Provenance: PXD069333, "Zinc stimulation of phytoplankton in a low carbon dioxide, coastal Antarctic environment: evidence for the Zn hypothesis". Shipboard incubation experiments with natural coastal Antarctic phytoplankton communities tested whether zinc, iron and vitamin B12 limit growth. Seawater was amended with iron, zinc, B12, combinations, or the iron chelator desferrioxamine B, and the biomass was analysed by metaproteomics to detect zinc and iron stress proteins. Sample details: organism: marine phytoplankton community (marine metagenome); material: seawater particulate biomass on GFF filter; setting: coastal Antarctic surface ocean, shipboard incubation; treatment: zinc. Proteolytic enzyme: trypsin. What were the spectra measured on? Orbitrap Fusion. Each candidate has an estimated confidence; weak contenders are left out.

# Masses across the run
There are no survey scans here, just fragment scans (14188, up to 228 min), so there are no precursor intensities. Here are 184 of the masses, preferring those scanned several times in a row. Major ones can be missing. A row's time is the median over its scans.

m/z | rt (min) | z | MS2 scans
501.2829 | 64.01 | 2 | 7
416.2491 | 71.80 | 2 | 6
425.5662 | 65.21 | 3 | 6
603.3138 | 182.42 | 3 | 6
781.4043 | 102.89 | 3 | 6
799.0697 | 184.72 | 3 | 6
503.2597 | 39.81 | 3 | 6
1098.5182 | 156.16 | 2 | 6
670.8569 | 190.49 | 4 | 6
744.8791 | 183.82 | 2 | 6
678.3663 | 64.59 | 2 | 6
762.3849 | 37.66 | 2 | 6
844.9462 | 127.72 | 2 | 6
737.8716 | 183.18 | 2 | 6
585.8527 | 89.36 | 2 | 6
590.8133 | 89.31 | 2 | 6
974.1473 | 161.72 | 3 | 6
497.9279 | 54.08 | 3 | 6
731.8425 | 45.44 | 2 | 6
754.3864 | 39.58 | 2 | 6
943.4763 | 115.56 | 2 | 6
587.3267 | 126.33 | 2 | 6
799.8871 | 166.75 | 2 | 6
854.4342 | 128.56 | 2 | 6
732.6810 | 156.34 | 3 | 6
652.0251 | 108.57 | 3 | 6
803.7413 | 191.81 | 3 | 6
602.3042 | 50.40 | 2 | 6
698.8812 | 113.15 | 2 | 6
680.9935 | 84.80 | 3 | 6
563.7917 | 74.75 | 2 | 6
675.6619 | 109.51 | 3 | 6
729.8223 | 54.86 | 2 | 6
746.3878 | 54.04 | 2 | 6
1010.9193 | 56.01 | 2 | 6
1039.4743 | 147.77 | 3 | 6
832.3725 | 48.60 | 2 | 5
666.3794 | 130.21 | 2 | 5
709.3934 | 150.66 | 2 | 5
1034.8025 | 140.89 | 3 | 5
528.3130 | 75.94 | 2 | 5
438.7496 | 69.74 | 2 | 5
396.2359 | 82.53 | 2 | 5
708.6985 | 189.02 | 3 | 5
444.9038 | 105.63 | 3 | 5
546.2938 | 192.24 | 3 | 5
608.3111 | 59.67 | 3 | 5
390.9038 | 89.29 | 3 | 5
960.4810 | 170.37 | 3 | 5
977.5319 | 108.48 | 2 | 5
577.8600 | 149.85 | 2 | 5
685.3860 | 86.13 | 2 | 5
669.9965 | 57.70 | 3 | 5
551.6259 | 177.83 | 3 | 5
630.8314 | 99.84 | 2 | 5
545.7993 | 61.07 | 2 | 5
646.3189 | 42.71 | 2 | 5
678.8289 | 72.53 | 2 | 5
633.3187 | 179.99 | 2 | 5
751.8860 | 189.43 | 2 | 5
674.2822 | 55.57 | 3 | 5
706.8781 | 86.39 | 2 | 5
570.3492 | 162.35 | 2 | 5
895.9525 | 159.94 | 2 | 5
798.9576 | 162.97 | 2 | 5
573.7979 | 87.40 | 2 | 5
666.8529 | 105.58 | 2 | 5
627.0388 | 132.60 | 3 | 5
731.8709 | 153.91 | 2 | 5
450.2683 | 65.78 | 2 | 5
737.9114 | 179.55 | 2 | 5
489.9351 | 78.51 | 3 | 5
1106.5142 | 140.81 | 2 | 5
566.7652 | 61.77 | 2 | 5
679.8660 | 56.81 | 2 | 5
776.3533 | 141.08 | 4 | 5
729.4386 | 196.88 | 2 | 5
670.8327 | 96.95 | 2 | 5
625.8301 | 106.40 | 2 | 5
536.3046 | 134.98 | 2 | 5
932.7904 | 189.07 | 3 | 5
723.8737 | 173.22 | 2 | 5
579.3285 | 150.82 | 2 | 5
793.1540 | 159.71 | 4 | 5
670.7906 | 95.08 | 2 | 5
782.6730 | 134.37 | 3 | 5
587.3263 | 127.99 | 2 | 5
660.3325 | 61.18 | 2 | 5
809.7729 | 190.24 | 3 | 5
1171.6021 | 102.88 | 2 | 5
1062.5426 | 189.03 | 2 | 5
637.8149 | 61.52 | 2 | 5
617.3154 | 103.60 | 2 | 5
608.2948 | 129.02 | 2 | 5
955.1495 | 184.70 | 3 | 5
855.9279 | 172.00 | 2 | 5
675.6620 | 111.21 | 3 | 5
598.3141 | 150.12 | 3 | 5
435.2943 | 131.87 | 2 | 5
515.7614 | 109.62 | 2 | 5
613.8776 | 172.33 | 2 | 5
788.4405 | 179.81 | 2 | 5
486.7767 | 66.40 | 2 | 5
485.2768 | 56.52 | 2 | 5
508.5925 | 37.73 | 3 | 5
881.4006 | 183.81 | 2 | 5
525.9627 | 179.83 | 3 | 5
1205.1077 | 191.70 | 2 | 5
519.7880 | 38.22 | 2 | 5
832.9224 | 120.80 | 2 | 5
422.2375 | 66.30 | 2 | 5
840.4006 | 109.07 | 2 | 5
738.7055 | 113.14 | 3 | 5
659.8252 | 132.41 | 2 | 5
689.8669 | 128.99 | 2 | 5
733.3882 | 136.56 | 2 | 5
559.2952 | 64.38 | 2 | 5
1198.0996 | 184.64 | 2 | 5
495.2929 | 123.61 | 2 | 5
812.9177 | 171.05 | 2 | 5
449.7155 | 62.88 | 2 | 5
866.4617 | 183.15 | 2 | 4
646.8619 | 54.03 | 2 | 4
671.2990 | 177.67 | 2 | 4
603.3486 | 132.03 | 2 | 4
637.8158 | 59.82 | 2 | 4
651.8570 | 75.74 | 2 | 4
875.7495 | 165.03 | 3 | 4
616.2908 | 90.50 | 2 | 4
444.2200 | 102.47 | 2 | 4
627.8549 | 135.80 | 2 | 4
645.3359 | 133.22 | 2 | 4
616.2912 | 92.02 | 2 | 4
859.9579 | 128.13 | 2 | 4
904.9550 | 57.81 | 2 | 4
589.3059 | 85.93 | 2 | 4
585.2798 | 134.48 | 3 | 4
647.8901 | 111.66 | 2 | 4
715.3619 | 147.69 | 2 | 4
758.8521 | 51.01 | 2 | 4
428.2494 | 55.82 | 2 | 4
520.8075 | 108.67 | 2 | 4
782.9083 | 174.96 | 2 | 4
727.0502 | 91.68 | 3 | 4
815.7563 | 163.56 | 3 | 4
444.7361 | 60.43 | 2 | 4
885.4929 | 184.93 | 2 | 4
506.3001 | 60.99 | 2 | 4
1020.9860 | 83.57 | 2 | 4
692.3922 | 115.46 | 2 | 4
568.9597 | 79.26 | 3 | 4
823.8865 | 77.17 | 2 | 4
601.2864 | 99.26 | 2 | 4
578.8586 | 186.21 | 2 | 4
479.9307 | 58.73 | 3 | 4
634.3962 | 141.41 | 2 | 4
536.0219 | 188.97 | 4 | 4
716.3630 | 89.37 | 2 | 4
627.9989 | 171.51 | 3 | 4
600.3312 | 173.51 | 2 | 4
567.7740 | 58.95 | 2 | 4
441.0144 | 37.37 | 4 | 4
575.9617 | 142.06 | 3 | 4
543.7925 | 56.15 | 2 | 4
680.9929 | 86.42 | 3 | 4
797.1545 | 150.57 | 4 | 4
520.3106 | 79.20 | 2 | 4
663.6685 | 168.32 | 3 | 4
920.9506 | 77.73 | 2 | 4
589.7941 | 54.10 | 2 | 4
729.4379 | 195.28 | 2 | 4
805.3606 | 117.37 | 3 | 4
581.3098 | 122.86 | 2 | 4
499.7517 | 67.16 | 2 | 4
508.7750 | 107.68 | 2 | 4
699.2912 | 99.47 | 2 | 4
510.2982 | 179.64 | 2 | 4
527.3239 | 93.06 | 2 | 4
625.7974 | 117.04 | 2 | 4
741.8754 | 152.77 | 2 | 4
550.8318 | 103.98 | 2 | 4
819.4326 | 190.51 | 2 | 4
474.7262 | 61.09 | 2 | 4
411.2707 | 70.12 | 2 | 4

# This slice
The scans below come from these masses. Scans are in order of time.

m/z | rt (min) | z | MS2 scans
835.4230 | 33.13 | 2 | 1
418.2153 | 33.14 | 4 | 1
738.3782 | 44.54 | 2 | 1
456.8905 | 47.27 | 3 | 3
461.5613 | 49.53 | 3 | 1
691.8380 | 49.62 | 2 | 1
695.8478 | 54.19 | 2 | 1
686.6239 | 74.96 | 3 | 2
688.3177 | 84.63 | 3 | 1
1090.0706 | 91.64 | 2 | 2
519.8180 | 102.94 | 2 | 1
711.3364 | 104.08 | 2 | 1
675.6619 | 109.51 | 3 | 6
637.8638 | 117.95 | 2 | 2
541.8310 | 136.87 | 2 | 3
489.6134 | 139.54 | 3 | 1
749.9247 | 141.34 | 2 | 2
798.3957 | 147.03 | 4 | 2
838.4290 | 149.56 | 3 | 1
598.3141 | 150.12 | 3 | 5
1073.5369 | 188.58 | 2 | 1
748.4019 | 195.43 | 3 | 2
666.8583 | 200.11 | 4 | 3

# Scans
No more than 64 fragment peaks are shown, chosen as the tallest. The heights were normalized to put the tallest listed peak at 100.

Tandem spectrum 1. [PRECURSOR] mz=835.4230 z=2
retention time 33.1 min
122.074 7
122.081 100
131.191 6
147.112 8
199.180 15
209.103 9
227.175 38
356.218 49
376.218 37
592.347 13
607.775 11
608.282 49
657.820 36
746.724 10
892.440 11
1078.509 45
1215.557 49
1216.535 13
Ions assigned: [(147.112, "y1"), (376.218, "y4"), (892.440, "y9"), (1078.509, "y11"), (1215.557, "y12"), (608.282, "y12²⁺"), (657.820, "y13²⁺"), (227.175, "b2"), (356.218, "b3"), (592.347, "b5"), (199.180, "a2"), (209.103, "int. HA")]
Top hit: LLEVHADSGKEDTGAK (confidence 90%)

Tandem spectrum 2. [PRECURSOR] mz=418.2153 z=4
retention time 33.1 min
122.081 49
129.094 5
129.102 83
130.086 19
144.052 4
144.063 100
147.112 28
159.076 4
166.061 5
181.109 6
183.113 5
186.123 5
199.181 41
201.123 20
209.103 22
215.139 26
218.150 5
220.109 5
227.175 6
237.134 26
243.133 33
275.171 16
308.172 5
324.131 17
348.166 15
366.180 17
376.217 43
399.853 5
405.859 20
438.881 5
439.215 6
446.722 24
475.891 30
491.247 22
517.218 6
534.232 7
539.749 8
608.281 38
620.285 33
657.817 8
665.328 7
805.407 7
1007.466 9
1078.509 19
The same neutral mass as scan 1, at another charge and at about the same time. Recurring here: that scan's b2, y1, y4, y11, y12²⁺ and y13²⁺.
Ions assigned: [(147.112, "y1"), (218.150, "y2"), (275.171, "y3"), (376.217, "y4"), (491.247, "y5"), (620.285, "y6"), (805.407, "y8"), (446.722, "y9²⁺"), (1007.466, "y10"), (1078.509, "y11"), (539.749, "y11²⁺"), (608.281, "y12²⁺"), (405.859, "y12³⁺"), (657.817, "y13²⁺"), (438.881, "y13³⁺"), (227.175, "b2"), (129.102, "y1-H2O"), (130.086, "y1-NH3"), (201.123, "y2-NH3"), (366.180, "y7-NH3²⁺"), (199.181, "a2"), (159.076, "int. TG"), (181.109, "int. HA-CO"), (186.123, "int. GK"), (209.103, "int. HA"), (215.139, "int. LE-CO"), (237.134, "int. VH"), (243.133, "int. LE"), (308.172, "int. VHA"), (324.131, "int. HAD"), (439.215, "y13³⁺ M+1")]
Top hit: LLEVHADSGKEDTGAK (confidence 99%)

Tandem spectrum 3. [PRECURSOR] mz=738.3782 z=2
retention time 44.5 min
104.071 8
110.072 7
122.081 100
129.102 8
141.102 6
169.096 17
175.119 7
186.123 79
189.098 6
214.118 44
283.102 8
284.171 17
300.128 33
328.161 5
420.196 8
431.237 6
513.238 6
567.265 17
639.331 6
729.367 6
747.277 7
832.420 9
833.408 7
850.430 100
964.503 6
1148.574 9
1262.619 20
Ions assigned: [(284.171, "y2"), (431.237, "y3"), (639.331, "y5"), (850.430, "y7"), (1148.574, "y10"), (1262.619, "y11"), (214.118, "b2"), (328.161, "b3"), (513.238, "b5"), (129.102, "y1-H2O"), (833.408, "y7-NH3"), (186.123, "a2"), (729.367, "precursor-H2O²⁺"), (300.128, "int. NGQ"), (420.196, "int. PNAH"), (567.265, "int. PNAHF"), (110.072, "imm. H")]
Top hit: NVNGQIPNAHFHK (confidence 99%)

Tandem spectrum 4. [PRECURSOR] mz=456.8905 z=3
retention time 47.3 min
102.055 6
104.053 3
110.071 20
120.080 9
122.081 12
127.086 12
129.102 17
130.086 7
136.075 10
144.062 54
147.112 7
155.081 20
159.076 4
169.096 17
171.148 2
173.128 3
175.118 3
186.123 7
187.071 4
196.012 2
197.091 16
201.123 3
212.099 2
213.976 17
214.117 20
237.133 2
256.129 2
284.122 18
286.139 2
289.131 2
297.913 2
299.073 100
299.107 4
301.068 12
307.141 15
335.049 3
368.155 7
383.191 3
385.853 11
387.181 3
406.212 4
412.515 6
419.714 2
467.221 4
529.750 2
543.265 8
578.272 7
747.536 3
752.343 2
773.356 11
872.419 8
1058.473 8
Ions assigned: [(147.112, "y1"), (307.141, "y2"), (406.212, "y3"), (543.265, "y4"), (773.356, "y6"), (387.181, "y6²⁺"), (872.419, "y7"), (1058.473, "y9"), (529.750, "y9²⁺"), (578.272, "y10²⁺"), (385.853, "y10³⁺"), (214.117, "b2"), (129.102, "y1-H2O"), (130.086, "y1-NH3"), (289.131, "y2-H2O"), (197.091, "b2-NH3"), (186.123, "a2"), (284.122, "int. PGE"), (286.139, "int. GEV"), (368.155, "int. TEH"), (383.191, "int. PGEV"), (467.221, "int. VTEH"), (102.055, "imm. E"), (110.071, "imm. H")]
Top hit: VNPGEVTEHVC[Carbamidomethyl]K (confidence 99%)

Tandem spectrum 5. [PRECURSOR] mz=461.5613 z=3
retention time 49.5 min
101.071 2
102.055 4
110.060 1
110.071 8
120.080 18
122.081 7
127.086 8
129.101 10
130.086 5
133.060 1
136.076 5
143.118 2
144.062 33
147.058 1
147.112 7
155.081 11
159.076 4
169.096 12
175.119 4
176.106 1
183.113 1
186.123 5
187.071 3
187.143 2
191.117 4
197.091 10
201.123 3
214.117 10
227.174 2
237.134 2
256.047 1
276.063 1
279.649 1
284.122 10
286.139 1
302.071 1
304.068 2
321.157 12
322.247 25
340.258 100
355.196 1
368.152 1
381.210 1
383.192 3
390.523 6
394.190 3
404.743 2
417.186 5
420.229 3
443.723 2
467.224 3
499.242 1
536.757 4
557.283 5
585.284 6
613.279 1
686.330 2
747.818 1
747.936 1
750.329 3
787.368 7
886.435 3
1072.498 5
Against scan 4, the neutral mass is about 14.01 Da heavier. Shared peaks include scan 4's b2 and y1. Moved by the same mass, divided by the ion's charge: that scan's y2 to 321.157, y3 to 420.229, y4 to 557.283, y6 to 787.368, y6²⁺ to 394.190.
Ions assigned: [(147.112, "y1"), (321.157, "y2"), (420.229, "y3"), (557.283, "y4"), (686.330, "y5"), (787.368, "y6"), (394.190, "y6²⁺"), (886.435, "y7"), (443.723, "y7²⁺"), (1072.498, "y9"), (536.757, "y9²⁺"), (585.284, "y10²⁺"), (390.523, "y10³⁺"), (214.117, "b2"), (129.101, "y1-H2O"), (130.086, "y1-NH3"), (499.242, "y8-H2O²⁺"), (197.091, "b2-NH3"), (186.123, "a2"), (284.122, "int. PGE"), (286.139, "int. GEV"), (368.152, "int. TEH"), (383.192, "int. PGEV"), (467.224, "int. VTEH"), (613.279, "int. PGEVTE"), (102.055, "imm. E"), (110.071, "imm. H")]
Top hit: VNPGEVTEHVC[Propionamide]K (confidence 90%)

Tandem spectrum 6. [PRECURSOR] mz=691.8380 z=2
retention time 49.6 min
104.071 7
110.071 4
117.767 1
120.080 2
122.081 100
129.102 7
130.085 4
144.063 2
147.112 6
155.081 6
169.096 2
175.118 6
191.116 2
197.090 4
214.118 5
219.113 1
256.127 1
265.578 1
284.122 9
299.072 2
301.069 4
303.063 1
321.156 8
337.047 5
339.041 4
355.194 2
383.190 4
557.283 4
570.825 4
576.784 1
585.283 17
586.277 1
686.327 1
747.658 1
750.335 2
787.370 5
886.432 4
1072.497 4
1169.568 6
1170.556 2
Same neutral mass as scan 5, at another charge and at about the same time. The peaks in common include scan 5's y1, y2, y4, y5, y6, y7, y9 and y10²⁺.
Ions assigned: [(147.112, "y1"), (321.156, "y2"), (557.283, "y4"), (686.327, "y5"), (787.370, "y6"), (886.432, "y7"), (1072.497, "y9"), (1169.568, "y10"), (585.283, "y10²⁺"), (214.118, "b2"), (129.102, "y1-H2O"), (130.085, "y1-NH3"), (197.090, "b2-NH3"), (284.122, "int. PGE"), (383.190, "int. PGEV"), (110.071, "imm. H")]
Top hit: VNPGEVTEHVC[Propionamide]K (confidence 90%)

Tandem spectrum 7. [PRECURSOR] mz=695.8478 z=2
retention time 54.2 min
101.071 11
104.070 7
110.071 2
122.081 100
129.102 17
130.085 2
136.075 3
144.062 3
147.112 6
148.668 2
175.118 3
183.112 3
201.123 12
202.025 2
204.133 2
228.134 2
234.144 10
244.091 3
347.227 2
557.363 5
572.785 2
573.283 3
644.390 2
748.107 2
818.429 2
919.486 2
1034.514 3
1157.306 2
Ions assigned: [(147.112, "y1"), (234.144, "y2"), (347.227, "y3"), (557.363, "y5"), (644.390, "y6"), (919.486, "y8"), (1034.514, "y9"), (129.102, "y1-H2O"), (130.085, "y1-NH3"), (572.785, "y10-H2O²⁺"), (201.123, "a2"), (101.071, "imm. Q"), (573.283, "y10-H2O²⁺ M+1")]
Top hit: EVQDTC[Propionamide]SPIISK (confidence 75%)

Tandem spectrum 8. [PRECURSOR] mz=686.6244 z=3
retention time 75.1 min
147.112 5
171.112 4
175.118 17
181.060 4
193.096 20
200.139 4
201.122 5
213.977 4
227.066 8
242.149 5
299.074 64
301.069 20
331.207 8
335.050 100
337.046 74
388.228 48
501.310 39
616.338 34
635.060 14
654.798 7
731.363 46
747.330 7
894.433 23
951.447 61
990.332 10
Ions assigned: [(175.118, "y1"), (331.207, "y3"), (388.228, "y4"), (501.310, "y5"), (616.338, "y6"), (731.363, "y7"), (894.433, "y8"), (951.447, "y9"), (227.066, "b2-H2O"), (990.332, "b8-H2O"), (171.112, "int. IG")]
Top hit: EDEEKM[Oxidation]DDVGYDDIGGVR (confidence 90%)

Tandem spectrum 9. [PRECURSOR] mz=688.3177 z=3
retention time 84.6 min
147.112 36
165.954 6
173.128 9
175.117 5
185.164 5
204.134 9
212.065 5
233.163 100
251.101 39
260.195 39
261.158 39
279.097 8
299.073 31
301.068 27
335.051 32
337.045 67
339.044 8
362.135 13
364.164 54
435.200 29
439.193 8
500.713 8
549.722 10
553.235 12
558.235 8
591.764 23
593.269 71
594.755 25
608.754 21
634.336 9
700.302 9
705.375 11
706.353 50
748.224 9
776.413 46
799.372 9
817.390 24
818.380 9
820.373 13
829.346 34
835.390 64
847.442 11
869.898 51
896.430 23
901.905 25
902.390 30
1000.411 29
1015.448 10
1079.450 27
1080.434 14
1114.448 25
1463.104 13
Ions assigned: [(147.112, "y1"), (260.195, "y2"), (634.336, "y6"), (705.375, "y7"), (776.413, "y8"), (847.442, "y9"), (820.373, "y16²⁺"), (901.905, "y17²⁺"), (261.158, "b2"), (1079.450, "b9"), (608.754, "b10²⁺"), (902.390, "b17²⁺"), (869.898, "y17-CH4SO²⁺"), (1015.448, "b9-CH4SO"), (829.346, "b16-NH3²⁺"), (233.163, "a2")]
Top hit: FLYSM[Oxidation]EGVNHAAATSGEIK, carrying a sodium ion in place of a proton (+21.982 Da) at an undetermined site (confidence 80%); FLYSMEGVNH[Oxidation]AAATSGEIK plus a sodium ion in place of a proton (+21.982 Da), site not determined (confidence 5%)
Too few site-determining ions to place the modification firmly.

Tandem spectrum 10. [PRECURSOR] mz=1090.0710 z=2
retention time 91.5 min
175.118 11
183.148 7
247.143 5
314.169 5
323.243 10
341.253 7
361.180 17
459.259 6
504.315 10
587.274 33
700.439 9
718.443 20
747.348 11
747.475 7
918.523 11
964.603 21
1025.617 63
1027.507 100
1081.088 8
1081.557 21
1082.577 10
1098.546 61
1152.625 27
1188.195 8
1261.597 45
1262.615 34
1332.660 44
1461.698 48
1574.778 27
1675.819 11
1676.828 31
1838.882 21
Ions assigned: [(175.118, "y1"), (361.180, "y3"), (587.274, "y5"), (1027.507, "y9"), (1098.546, "y10"), (1261.597, "y11"), (1332.660, "y12"), (1461.698, "y13"), (1574.778, "y14"), (1675.819, "y15"), (1838.882, "y16"), (341.253, "b3"), (504.315, "b4"), (718.443, "b6"), (918.523, "b8"), (1152.625, "b10"), (323.243, "b3-H2O"), (700.439, "b6-H2O"), (1081.557, "precursor-NH3²⁺"), (314.169, "int. IEA")]
Top hit: KLVYTIEAYAPSQKPEGER (confidence 99%)

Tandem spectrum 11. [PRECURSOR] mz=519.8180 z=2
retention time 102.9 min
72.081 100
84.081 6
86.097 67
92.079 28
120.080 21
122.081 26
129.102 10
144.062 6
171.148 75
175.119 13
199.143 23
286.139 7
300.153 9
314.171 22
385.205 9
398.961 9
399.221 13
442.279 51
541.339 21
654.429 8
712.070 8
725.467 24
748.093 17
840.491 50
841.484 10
Ions assigned: [(442.279, "y4"), (541.339, "y5"), (654.429, "y6"), (725.467, "y7"), (840.491, "y8"), (199.143, "b2"), (314.171, "b3"), (385.205, "b4"), (171.148, "a2"), (286.139, "int. VDA"), (300.153, "int. DAL"), (399.221, "int. VDAL"), (72.081, "imm. V"), (86.097, "imm. L/I")]
Top hit: VVDALVPVGR[Methyl] (confidence 45%)

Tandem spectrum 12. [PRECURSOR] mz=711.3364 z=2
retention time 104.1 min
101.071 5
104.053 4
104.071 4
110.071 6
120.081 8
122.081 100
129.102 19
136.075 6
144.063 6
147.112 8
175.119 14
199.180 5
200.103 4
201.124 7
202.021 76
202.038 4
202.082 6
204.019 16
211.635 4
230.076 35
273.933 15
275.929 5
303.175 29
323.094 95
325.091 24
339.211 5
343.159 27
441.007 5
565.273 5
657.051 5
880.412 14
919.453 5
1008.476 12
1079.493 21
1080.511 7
Ions assigned: [(175.119, "y1"), (303.175, "y2"), (565.273, "y4"), (880.412, "y7"), (1008.476, "y8"), (1079.493, "y9"), (230.076, "b2"), (343.159, "b3"), (202.082, "a2"), (101.071, "imm. Q"), (120.081, "imm. F")]
Top hit: NDLAQSDIFDQR (confidence 99%)

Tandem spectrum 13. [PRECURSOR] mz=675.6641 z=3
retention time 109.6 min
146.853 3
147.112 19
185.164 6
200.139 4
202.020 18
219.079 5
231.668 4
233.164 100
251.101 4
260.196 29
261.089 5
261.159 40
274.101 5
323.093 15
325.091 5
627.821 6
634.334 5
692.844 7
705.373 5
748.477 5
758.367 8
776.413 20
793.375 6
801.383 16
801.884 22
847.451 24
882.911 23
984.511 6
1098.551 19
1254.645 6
Ions assigned: [(147.112, "y1"), (260.196, "y2"), (634.334, "y6"), (705.373, "y7"), (776.413, "y8"), (847.451, "y9"), (984.511, "y10"), (1098.551, "y11"), (1254.645, "y13"), (627.821, "y13²⁺"), (801.383, "y16²⁺"), (882.911, "y17²⁺"), (261.159, "b2"), (233.164, "a2"), (219.079, "int. SM"), (251.101, "int. YS"), (261.089, "int. ME"), (274.101, "int. SGE"), (801.884, "y16²⁺ M+1")]
Top hit: FLYSMEGVNHAAATSGEIK (confidence 99%)

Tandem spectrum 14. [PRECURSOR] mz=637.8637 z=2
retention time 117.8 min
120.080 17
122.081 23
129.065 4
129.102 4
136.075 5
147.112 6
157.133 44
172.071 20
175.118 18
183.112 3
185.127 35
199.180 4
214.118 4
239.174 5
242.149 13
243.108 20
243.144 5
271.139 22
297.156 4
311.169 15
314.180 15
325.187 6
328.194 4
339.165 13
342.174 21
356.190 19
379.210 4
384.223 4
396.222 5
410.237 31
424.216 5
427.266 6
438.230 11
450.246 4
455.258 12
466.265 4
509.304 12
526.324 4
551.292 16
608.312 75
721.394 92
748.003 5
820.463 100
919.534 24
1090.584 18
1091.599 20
Ions assigned: [(175.118, "y1"), (379.210, "y3"), (450.246, "y4"), (551.292, "y5"), (608.312, "y6"), (721.394, "y7"), (820.463, "y8"), (919.534, "y9"), (1090.584, "y11"), (185.127, "b2"), (242.149, "b3"), (356.190, "b4"), (455.258, "b5"), (339.165, "b4-NH3"), (438.230, "b5-NH3"), (157.133, "a2"), (328.194, "a4"), (427.266, "a5"), (129.065, "int. AG"), (172.071, "int. GN"), (214.118, "int. NV"), (243.108, "int. AGN"), (271.139, "int. GNV"), (342.174, "int. AGNV"), (120.080, "imm. F")]
Top hit: LAGNVVLGTAGFR (confidence 99%)

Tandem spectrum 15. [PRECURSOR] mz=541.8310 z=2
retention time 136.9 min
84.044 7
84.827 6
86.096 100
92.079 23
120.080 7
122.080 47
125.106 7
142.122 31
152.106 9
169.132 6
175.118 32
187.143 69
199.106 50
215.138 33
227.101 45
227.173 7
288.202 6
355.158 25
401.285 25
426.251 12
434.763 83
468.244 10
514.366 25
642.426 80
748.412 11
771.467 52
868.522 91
Ions assigned: [(175.118, "y1"), (288.202, "y2"), (401.285, "y3"), (514.366, "y4"), (642.426, "y5"), (771.467, "y6"), (868.522, "y7"), (434.763, "y7²⁺"), (215.138, "b2"), (426.251, "y7-NH3²⁺"), (187.143, "a2"), (199.106, "int. TP"), (227.101, "int. PE"), (227.173, "int. IL"), (355.158, "int. PEQ"), (468.244, "int. PEQI"), (84.044, "imm. E-H2O"), (86.096, "imm. L/I")]
Top hit: LTPEQILLR (confidence 99%)

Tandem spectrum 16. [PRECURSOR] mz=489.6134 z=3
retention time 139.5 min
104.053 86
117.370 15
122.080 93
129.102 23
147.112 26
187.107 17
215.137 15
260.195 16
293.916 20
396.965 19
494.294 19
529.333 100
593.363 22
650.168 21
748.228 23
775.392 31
Ions assigned: [(147.112, "y1"), (260.195, "y2"), (494.294, "y4"), (593.363, "y5"), (529.333, "b5"), (775.392, "b7"), (129.102, "y1-H2O"), (104.053, "imm. M")]
Top hit: KTVTVMDVVYALK (confidence 99%)

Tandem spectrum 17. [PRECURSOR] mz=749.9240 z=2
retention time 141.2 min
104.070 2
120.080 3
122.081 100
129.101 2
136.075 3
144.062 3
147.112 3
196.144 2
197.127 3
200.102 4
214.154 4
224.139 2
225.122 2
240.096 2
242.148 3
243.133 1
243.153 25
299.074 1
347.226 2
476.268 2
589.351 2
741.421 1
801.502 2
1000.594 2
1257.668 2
Ions assigned: [(147.112, "y1"), (347.226, "y3"), (476.268, "y4"), (589.351, "y5"), (801.502, "y7"), (1000.594, "y9"), (242.148, "b2"), (129.101, "y1-H2O"), (224.139, "b2-H2O"), (225.122, "b2-NH3"), (214.154, "a2")]
Top hit: QLEQAQLVIESIK (confidence 90%)

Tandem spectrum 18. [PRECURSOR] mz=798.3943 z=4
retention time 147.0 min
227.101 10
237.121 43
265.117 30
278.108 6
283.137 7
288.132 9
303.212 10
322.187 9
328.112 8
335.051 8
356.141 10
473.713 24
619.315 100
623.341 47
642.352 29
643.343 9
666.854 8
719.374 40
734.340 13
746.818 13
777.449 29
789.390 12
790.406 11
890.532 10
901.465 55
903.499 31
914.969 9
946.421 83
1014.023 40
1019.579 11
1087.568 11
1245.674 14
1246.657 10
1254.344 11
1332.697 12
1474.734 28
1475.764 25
Ions assigned: [(322.187, "y2"), (619.315, "y5"), (734.340, "y6"), (946.421, "y8"), (473.713, "y8²⁺"), (642.352, "b6"), (1087.568, "b10"), (901.465, "b17²⁺"), (1014.023, "b20²⁺"), (283.137, "int. PGQ"), (328.112, "int. PDD")]
Top hit: AETALRPGYKPGQIGFDPAGFAPDDPAEFR (confidence 90%)

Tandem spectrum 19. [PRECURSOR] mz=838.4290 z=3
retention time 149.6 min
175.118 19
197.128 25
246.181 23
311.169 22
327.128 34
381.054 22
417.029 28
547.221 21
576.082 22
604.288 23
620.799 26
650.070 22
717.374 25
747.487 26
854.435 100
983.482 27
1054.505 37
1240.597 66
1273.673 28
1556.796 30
Ions assigned: [(246.181, "y2"), (604.288, "y5"), (717.374, "y6"), (854.435, "y7"), (983.482, "y8"), (1054.505, "y9"), (1240.597, "y10"), (620.799, "y10²⁺"), (1273.673, "b12"), (327.128, "b3-H2O")]
Top hit: ETNYGLKPAVTVWAEHLNDEVK (confidence 90%)

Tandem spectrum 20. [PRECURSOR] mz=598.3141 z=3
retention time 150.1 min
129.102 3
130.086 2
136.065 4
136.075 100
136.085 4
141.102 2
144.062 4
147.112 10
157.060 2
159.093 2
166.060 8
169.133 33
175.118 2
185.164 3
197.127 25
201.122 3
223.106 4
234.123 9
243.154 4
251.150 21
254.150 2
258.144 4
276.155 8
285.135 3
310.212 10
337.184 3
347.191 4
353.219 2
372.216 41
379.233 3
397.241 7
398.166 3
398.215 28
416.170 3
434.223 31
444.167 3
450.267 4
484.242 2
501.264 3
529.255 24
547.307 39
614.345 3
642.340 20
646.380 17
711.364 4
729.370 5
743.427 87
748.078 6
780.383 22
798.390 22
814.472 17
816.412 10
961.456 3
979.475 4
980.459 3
Ions assigned: [(147.112, "y1"), (276.155, "y2"), (347.191, "y3"), (434.223, "y4"), (547.307, "y5"), (646.380, "y6"), (743.427, "y7"), (372.216, "y7²⁺"), (814.472, "y8"), (251.150, "b2"), (398.215, "b3"), (529.255, "b4"), (642.340, "b5"), (729.370, "b6"), (816.412, "b7"), (979.475, "b8"), (129.102, "y1-H2O"), (130.086, "y1-NH3"), (258.144, "y2-H2O"), (711.364, "b6-H2O"), (798.390, "b7-H2O"), (961.456, "b8-H2O"), (501.264, "a4"), (614.345, "a5"), (169.133, "int. PV-CO"), (197.127, "int. PV"), (201.122, "int. LS"), (285.135, "int. HF"), (310.212, "int. PVI"), (397.241, "int. PVIS"), (416.170, "int. HFM"), (136.075, "imm. Y")]
Top hit: IHFMLSSYAPVISAEK (confidence 99%)

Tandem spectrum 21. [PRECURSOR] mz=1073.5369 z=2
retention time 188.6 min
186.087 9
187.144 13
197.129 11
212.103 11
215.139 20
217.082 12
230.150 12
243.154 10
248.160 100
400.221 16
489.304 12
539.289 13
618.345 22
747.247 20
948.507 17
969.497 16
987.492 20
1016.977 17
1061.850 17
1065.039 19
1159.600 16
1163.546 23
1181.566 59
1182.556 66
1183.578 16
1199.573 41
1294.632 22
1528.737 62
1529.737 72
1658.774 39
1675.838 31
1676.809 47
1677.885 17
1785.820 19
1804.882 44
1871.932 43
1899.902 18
Ions assigned: none
Top hit: unassigned

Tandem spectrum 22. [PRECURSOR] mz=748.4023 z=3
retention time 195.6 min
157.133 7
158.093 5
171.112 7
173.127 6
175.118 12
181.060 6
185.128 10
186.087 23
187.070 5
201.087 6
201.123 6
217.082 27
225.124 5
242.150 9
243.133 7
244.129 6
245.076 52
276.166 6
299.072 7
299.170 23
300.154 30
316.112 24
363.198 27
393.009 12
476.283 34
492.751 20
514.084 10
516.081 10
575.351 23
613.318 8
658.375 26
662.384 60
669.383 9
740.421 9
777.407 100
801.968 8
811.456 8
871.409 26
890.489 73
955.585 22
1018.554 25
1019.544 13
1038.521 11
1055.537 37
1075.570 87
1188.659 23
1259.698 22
Ions assigned: [(175.118, "y1"), (276.166, "y2"), (363.198, "y3"), (476.283, "y4"), (575.351, "y5"), (662.384, "y6"), (777.407, "y7"), (890.489, "y8"), (1018.554, "y9"), (1075.570, "y10"), (1188.659, "y11"), (1259.698, "y12"), (245.076, "b2"), (316.112, "b3"), (871.409, "b8"), (492.751, "b9²⁺"), (1055.537, "b10"), (613.318, "b12²⁺"), (158.093, "y1-NH3"), (1038.521, "b10-NH3"), (217.082, "a2"), (157.133, "int. LA-CO"), (171.112, "int. LG"), (173.127, "int. IS-CO"), (185.128, "int. LA"), (186.087, "int. GQ"), (187.070, "int. AD"), (201.087, "int. EA"), (201.123, "int. IS"), (242.150, "int. LQ"), (244.129, "int. DK"), (299.170, "int. LGQ")]
Top hit: DEAADKLQLALGQLDSVISTR (confidence 99%)

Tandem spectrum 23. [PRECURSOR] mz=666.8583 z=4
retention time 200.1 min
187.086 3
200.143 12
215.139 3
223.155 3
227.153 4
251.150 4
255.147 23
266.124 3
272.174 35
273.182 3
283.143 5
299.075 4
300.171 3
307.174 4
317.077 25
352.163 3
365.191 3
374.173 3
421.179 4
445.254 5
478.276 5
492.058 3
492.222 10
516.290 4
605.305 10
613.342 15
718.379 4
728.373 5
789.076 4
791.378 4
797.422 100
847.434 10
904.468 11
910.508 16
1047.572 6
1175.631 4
Ions assigned: [(445.254, "y4"), (516.290, "y5"), (613.342, "y6"), (307.174, "y6²⁺"), (797.422, "y8"), (910.508, "y9"), (1047.572, "y10"), (1175.631, "y11"), (789.076, "y22³⁺"), (300.171, "b2"), (791.378, "b7"), (904.468, "b8"), (272.174, "a2"), (223.155, "int. HL-CO"), (251.150, "int. HL"), (266.124, "int. QH"), (365.191, "int. VQH"), (374.173, "int. LEM"), (478.276, "int. LVQH"), (492.222, "int. PAHDA"), (605.305, "int. PAHDAL")]
Top hit: WLPAHDALLEMLVQHLPSPAAAQR (confidence 90%)

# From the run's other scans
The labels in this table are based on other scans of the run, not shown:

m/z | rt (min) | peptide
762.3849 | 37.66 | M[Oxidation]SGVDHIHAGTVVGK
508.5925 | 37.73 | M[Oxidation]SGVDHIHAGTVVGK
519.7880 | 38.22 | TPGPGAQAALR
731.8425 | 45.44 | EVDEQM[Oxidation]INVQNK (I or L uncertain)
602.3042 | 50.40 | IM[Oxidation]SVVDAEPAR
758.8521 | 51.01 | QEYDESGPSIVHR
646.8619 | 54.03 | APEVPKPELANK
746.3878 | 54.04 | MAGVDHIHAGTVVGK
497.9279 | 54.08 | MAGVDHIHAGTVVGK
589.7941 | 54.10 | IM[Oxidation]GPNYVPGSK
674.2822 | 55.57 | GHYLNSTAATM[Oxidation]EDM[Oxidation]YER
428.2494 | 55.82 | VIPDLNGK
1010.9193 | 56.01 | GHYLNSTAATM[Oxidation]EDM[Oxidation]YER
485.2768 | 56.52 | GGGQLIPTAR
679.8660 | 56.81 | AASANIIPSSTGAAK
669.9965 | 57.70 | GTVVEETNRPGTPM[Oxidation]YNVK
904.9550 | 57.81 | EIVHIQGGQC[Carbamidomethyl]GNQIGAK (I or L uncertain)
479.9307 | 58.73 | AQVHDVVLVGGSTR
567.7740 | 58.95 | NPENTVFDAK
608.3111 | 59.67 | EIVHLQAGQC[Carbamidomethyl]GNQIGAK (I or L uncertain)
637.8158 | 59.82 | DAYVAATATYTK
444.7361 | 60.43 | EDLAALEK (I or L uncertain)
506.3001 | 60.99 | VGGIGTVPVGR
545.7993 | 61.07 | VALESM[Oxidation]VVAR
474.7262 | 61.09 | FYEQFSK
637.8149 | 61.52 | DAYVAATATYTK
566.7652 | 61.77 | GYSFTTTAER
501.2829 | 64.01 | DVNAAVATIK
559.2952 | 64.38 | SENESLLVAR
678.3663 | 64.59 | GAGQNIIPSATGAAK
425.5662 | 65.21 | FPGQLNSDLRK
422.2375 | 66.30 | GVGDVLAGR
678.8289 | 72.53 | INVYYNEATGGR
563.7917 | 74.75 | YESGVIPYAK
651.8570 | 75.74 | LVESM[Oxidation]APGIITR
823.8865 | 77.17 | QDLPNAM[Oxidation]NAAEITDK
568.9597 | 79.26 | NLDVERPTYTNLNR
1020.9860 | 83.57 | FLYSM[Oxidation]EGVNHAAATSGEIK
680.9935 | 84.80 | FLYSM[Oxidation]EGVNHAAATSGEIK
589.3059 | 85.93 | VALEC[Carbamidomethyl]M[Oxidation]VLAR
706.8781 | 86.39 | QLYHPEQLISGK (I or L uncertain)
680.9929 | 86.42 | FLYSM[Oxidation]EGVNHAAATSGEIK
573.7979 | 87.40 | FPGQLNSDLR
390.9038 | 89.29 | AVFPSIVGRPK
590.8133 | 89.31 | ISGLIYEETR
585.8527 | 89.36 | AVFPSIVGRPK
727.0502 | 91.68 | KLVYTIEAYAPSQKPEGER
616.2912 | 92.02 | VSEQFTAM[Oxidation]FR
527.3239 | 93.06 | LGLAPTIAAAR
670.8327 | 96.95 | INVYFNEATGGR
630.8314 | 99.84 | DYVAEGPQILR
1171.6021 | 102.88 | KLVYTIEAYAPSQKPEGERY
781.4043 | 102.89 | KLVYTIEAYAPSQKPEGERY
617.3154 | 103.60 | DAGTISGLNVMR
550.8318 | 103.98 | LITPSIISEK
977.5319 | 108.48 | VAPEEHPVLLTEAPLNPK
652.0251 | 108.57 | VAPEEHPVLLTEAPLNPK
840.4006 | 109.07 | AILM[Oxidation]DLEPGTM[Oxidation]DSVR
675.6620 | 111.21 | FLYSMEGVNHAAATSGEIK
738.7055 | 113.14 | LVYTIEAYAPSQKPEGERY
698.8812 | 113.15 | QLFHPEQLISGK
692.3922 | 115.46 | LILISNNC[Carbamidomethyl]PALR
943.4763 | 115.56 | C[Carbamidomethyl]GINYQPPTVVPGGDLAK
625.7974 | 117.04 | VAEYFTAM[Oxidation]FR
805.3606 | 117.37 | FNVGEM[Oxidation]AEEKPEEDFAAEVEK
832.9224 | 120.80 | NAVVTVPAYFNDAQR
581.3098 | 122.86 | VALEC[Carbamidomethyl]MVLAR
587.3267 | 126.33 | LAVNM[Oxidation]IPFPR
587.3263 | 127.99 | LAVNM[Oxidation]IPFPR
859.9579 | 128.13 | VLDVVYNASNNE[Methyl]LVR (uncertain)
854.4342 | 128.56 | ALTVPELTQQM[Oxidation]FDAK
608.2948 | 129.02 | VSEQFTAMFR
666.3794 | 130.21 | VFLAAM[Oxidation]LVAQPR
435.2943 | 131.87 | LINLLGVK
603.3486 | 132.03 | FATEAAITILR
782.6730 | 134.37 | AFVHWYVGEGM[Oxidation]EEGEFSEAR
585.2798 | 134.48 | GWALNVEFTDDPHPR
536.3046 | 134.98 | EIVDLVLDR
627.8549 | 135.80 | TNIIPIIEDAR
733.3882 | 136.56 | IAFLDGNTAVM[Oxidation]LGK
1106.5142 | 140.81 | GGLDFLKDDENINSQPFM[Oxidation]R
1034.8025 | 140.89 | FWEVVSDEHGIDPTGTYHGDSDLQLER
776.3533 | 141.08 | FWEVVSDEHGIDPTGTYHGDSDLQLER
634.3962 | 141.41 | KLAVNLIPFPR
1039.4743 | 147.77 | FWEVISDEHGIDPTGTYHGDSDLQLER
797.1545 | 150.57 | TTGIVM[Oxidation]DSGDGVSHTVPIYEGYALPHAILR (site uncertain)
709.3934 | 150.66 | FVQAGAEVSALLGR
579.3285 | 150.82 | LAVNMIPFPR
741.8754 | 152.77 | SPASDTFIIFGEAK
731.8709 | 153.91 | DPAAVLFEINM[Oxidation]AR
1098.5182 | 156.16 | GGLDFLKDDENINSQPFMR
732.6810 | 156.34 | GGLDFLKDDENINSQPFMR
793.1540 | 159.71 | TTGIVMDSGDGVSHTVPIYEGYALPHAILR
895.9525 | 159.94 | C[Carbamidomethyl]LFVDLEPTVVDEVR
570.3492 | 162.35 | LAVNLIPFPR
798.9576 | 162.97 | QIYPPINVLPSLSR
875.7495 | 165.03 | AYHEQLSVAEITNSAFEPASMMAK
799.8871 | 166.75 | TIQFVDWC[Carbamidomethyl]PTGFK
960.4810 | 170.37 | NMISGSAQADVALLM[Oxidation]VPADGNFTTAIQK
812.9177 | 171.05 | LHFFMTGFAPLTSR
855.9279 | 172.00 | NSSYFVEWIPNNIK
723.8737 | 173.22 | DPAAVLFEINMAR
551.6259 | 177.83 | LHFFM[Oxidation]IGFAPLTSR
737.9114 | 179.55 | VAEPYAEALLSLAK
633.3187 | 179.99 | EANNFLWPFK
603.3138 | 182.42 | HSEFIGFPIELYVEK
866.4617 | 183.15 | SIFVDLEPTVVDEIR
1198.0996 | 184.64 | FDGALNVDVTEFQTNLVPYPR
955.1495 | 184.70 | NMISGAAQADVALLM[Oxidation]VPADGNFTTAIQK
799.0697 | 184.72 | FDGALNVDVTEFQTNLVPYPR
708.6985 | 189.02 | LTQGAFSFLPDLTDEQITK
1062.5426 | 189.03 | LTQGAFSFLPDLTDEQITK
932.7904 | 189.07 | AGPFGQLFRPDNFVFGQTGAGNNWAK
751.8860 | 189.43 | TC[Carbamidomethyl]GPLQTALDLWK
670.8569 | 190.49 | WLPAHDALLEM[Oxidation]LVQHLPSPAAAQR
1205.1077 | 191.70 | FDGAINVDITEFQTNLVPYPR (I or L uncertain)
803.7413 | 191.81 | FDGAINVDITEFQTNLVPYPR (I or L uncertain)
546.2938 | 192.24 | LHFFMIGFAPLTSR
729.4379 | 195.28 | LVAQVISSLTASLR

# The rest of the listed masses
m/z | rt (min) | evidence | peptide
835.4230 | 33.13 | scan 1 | LLEVHADSGKEDTGAK
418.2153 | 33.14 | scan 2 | LLEVHADSGKEDTGAK
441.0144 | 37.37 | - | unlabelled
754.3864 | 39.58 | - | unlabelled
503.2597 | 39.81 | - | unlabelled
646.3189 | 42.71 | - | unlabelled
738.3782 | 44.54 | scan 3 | NVNGQIPNAHFHK
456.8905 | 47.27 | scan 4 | VNPGEVTEHVC[Carbamidomethyl]K
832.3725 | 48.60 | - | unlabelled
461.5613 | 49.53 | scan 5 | VNPGEVTEHVC[Propionamide]K
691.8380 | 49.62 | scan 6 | VNPGEVTEHVC[Propionamide]K
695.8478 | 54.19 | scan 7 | EVQDTC[Propionamide]SPIISK (uncertain)
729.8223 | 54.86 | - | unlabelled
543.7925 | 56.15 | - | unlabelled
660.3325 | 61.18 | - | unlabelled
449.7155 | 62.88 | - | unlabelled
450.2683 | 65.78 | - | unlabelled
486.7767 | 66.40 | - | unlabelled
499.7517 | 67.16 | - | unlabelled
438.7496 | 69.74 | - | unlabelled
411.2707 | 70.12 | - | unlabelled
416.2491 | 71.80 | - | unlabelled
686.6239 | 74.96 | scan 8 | EDEEKM[Oxidation]DDVGYDDIGGVR
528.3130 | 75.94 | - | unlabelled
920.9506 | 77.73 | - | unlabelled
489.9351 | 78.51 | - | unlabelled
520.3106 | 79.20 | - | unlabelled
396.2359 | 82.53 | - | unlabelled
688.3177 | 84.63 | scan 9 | FLYSM[Oxidation]EGVNHAAATSGEIK plus a sodium ion in place of a proton (+21.982 Da), site not determined (site uncertain)
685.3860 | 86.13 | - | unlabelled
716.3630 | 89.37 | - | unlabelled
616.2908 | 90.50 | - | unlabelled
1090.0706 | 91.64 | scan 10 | KLVYTIEAYAPSQKPEGER
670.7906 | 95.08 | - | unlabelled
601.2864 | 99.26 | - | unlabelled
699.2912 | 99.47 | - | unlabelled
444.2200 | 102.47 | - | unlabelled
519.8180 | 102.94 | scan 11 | VVDALVPVGR[Methyl] (only a guess)
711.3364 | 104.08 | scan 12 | NDLAQSDIFDQR
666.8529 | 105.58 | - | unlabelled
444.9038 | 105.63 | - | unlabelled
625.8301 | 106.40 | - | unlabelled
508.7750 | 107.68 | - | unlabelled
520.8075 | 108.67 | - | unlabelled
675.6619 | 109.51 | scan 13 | FLYSMEGVNHAAATSGEIK
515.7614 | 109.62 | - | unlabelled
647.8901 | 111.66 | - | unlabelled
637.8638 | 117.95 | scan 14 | LAGNVVLGTAGFR
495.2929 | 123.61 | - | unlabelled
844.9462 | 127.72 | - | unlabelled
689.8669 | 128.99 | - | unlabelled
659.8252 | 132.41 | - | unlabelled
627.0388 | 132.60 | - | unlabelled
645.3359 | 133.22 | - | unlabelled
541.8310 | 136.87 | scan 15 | LTPEQILLR
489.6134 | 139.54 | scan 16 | KTVTVMDVVYALK
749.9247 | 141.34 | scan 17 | QLEQAQLVIESIK
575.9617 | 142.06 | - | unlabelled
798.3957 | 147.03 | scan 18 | AETALRPGYKPGQIGFDPAGFAPDDPAEFR
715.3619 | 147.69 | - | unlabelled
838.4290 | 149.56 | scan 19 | ETNYGLKPAVTVWAEHLNDEVK
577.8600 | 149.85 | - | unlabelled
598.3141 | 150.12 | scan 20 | IHFMLSSYAPVISAEK
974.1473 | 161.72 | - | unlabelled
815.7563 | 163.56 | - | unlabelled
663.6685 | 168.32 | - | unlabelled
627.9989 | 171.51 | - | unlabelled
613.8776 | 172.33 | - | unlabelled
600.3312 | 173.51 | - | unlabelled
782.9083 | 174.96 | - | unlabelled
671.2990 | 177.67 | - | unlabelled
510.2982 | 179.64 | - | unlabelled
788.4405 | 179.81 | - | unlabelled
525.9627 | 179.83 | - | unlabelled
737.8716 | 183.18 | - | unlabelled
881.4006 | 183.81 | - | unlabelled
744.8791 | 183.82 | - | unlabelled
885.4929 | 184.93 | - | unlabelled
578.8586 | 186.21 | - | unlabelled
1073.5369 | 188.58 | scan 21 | unlabelled
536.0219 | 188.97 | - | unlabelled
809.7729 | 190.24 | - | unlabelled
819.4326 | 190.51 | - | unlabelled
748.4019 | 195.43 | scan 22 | DEAADKLQLALGQLDSVISTR
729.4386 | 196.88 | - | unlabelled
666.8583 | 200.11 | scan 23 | WLPAHDALLEMLVQHLPSPAAAQR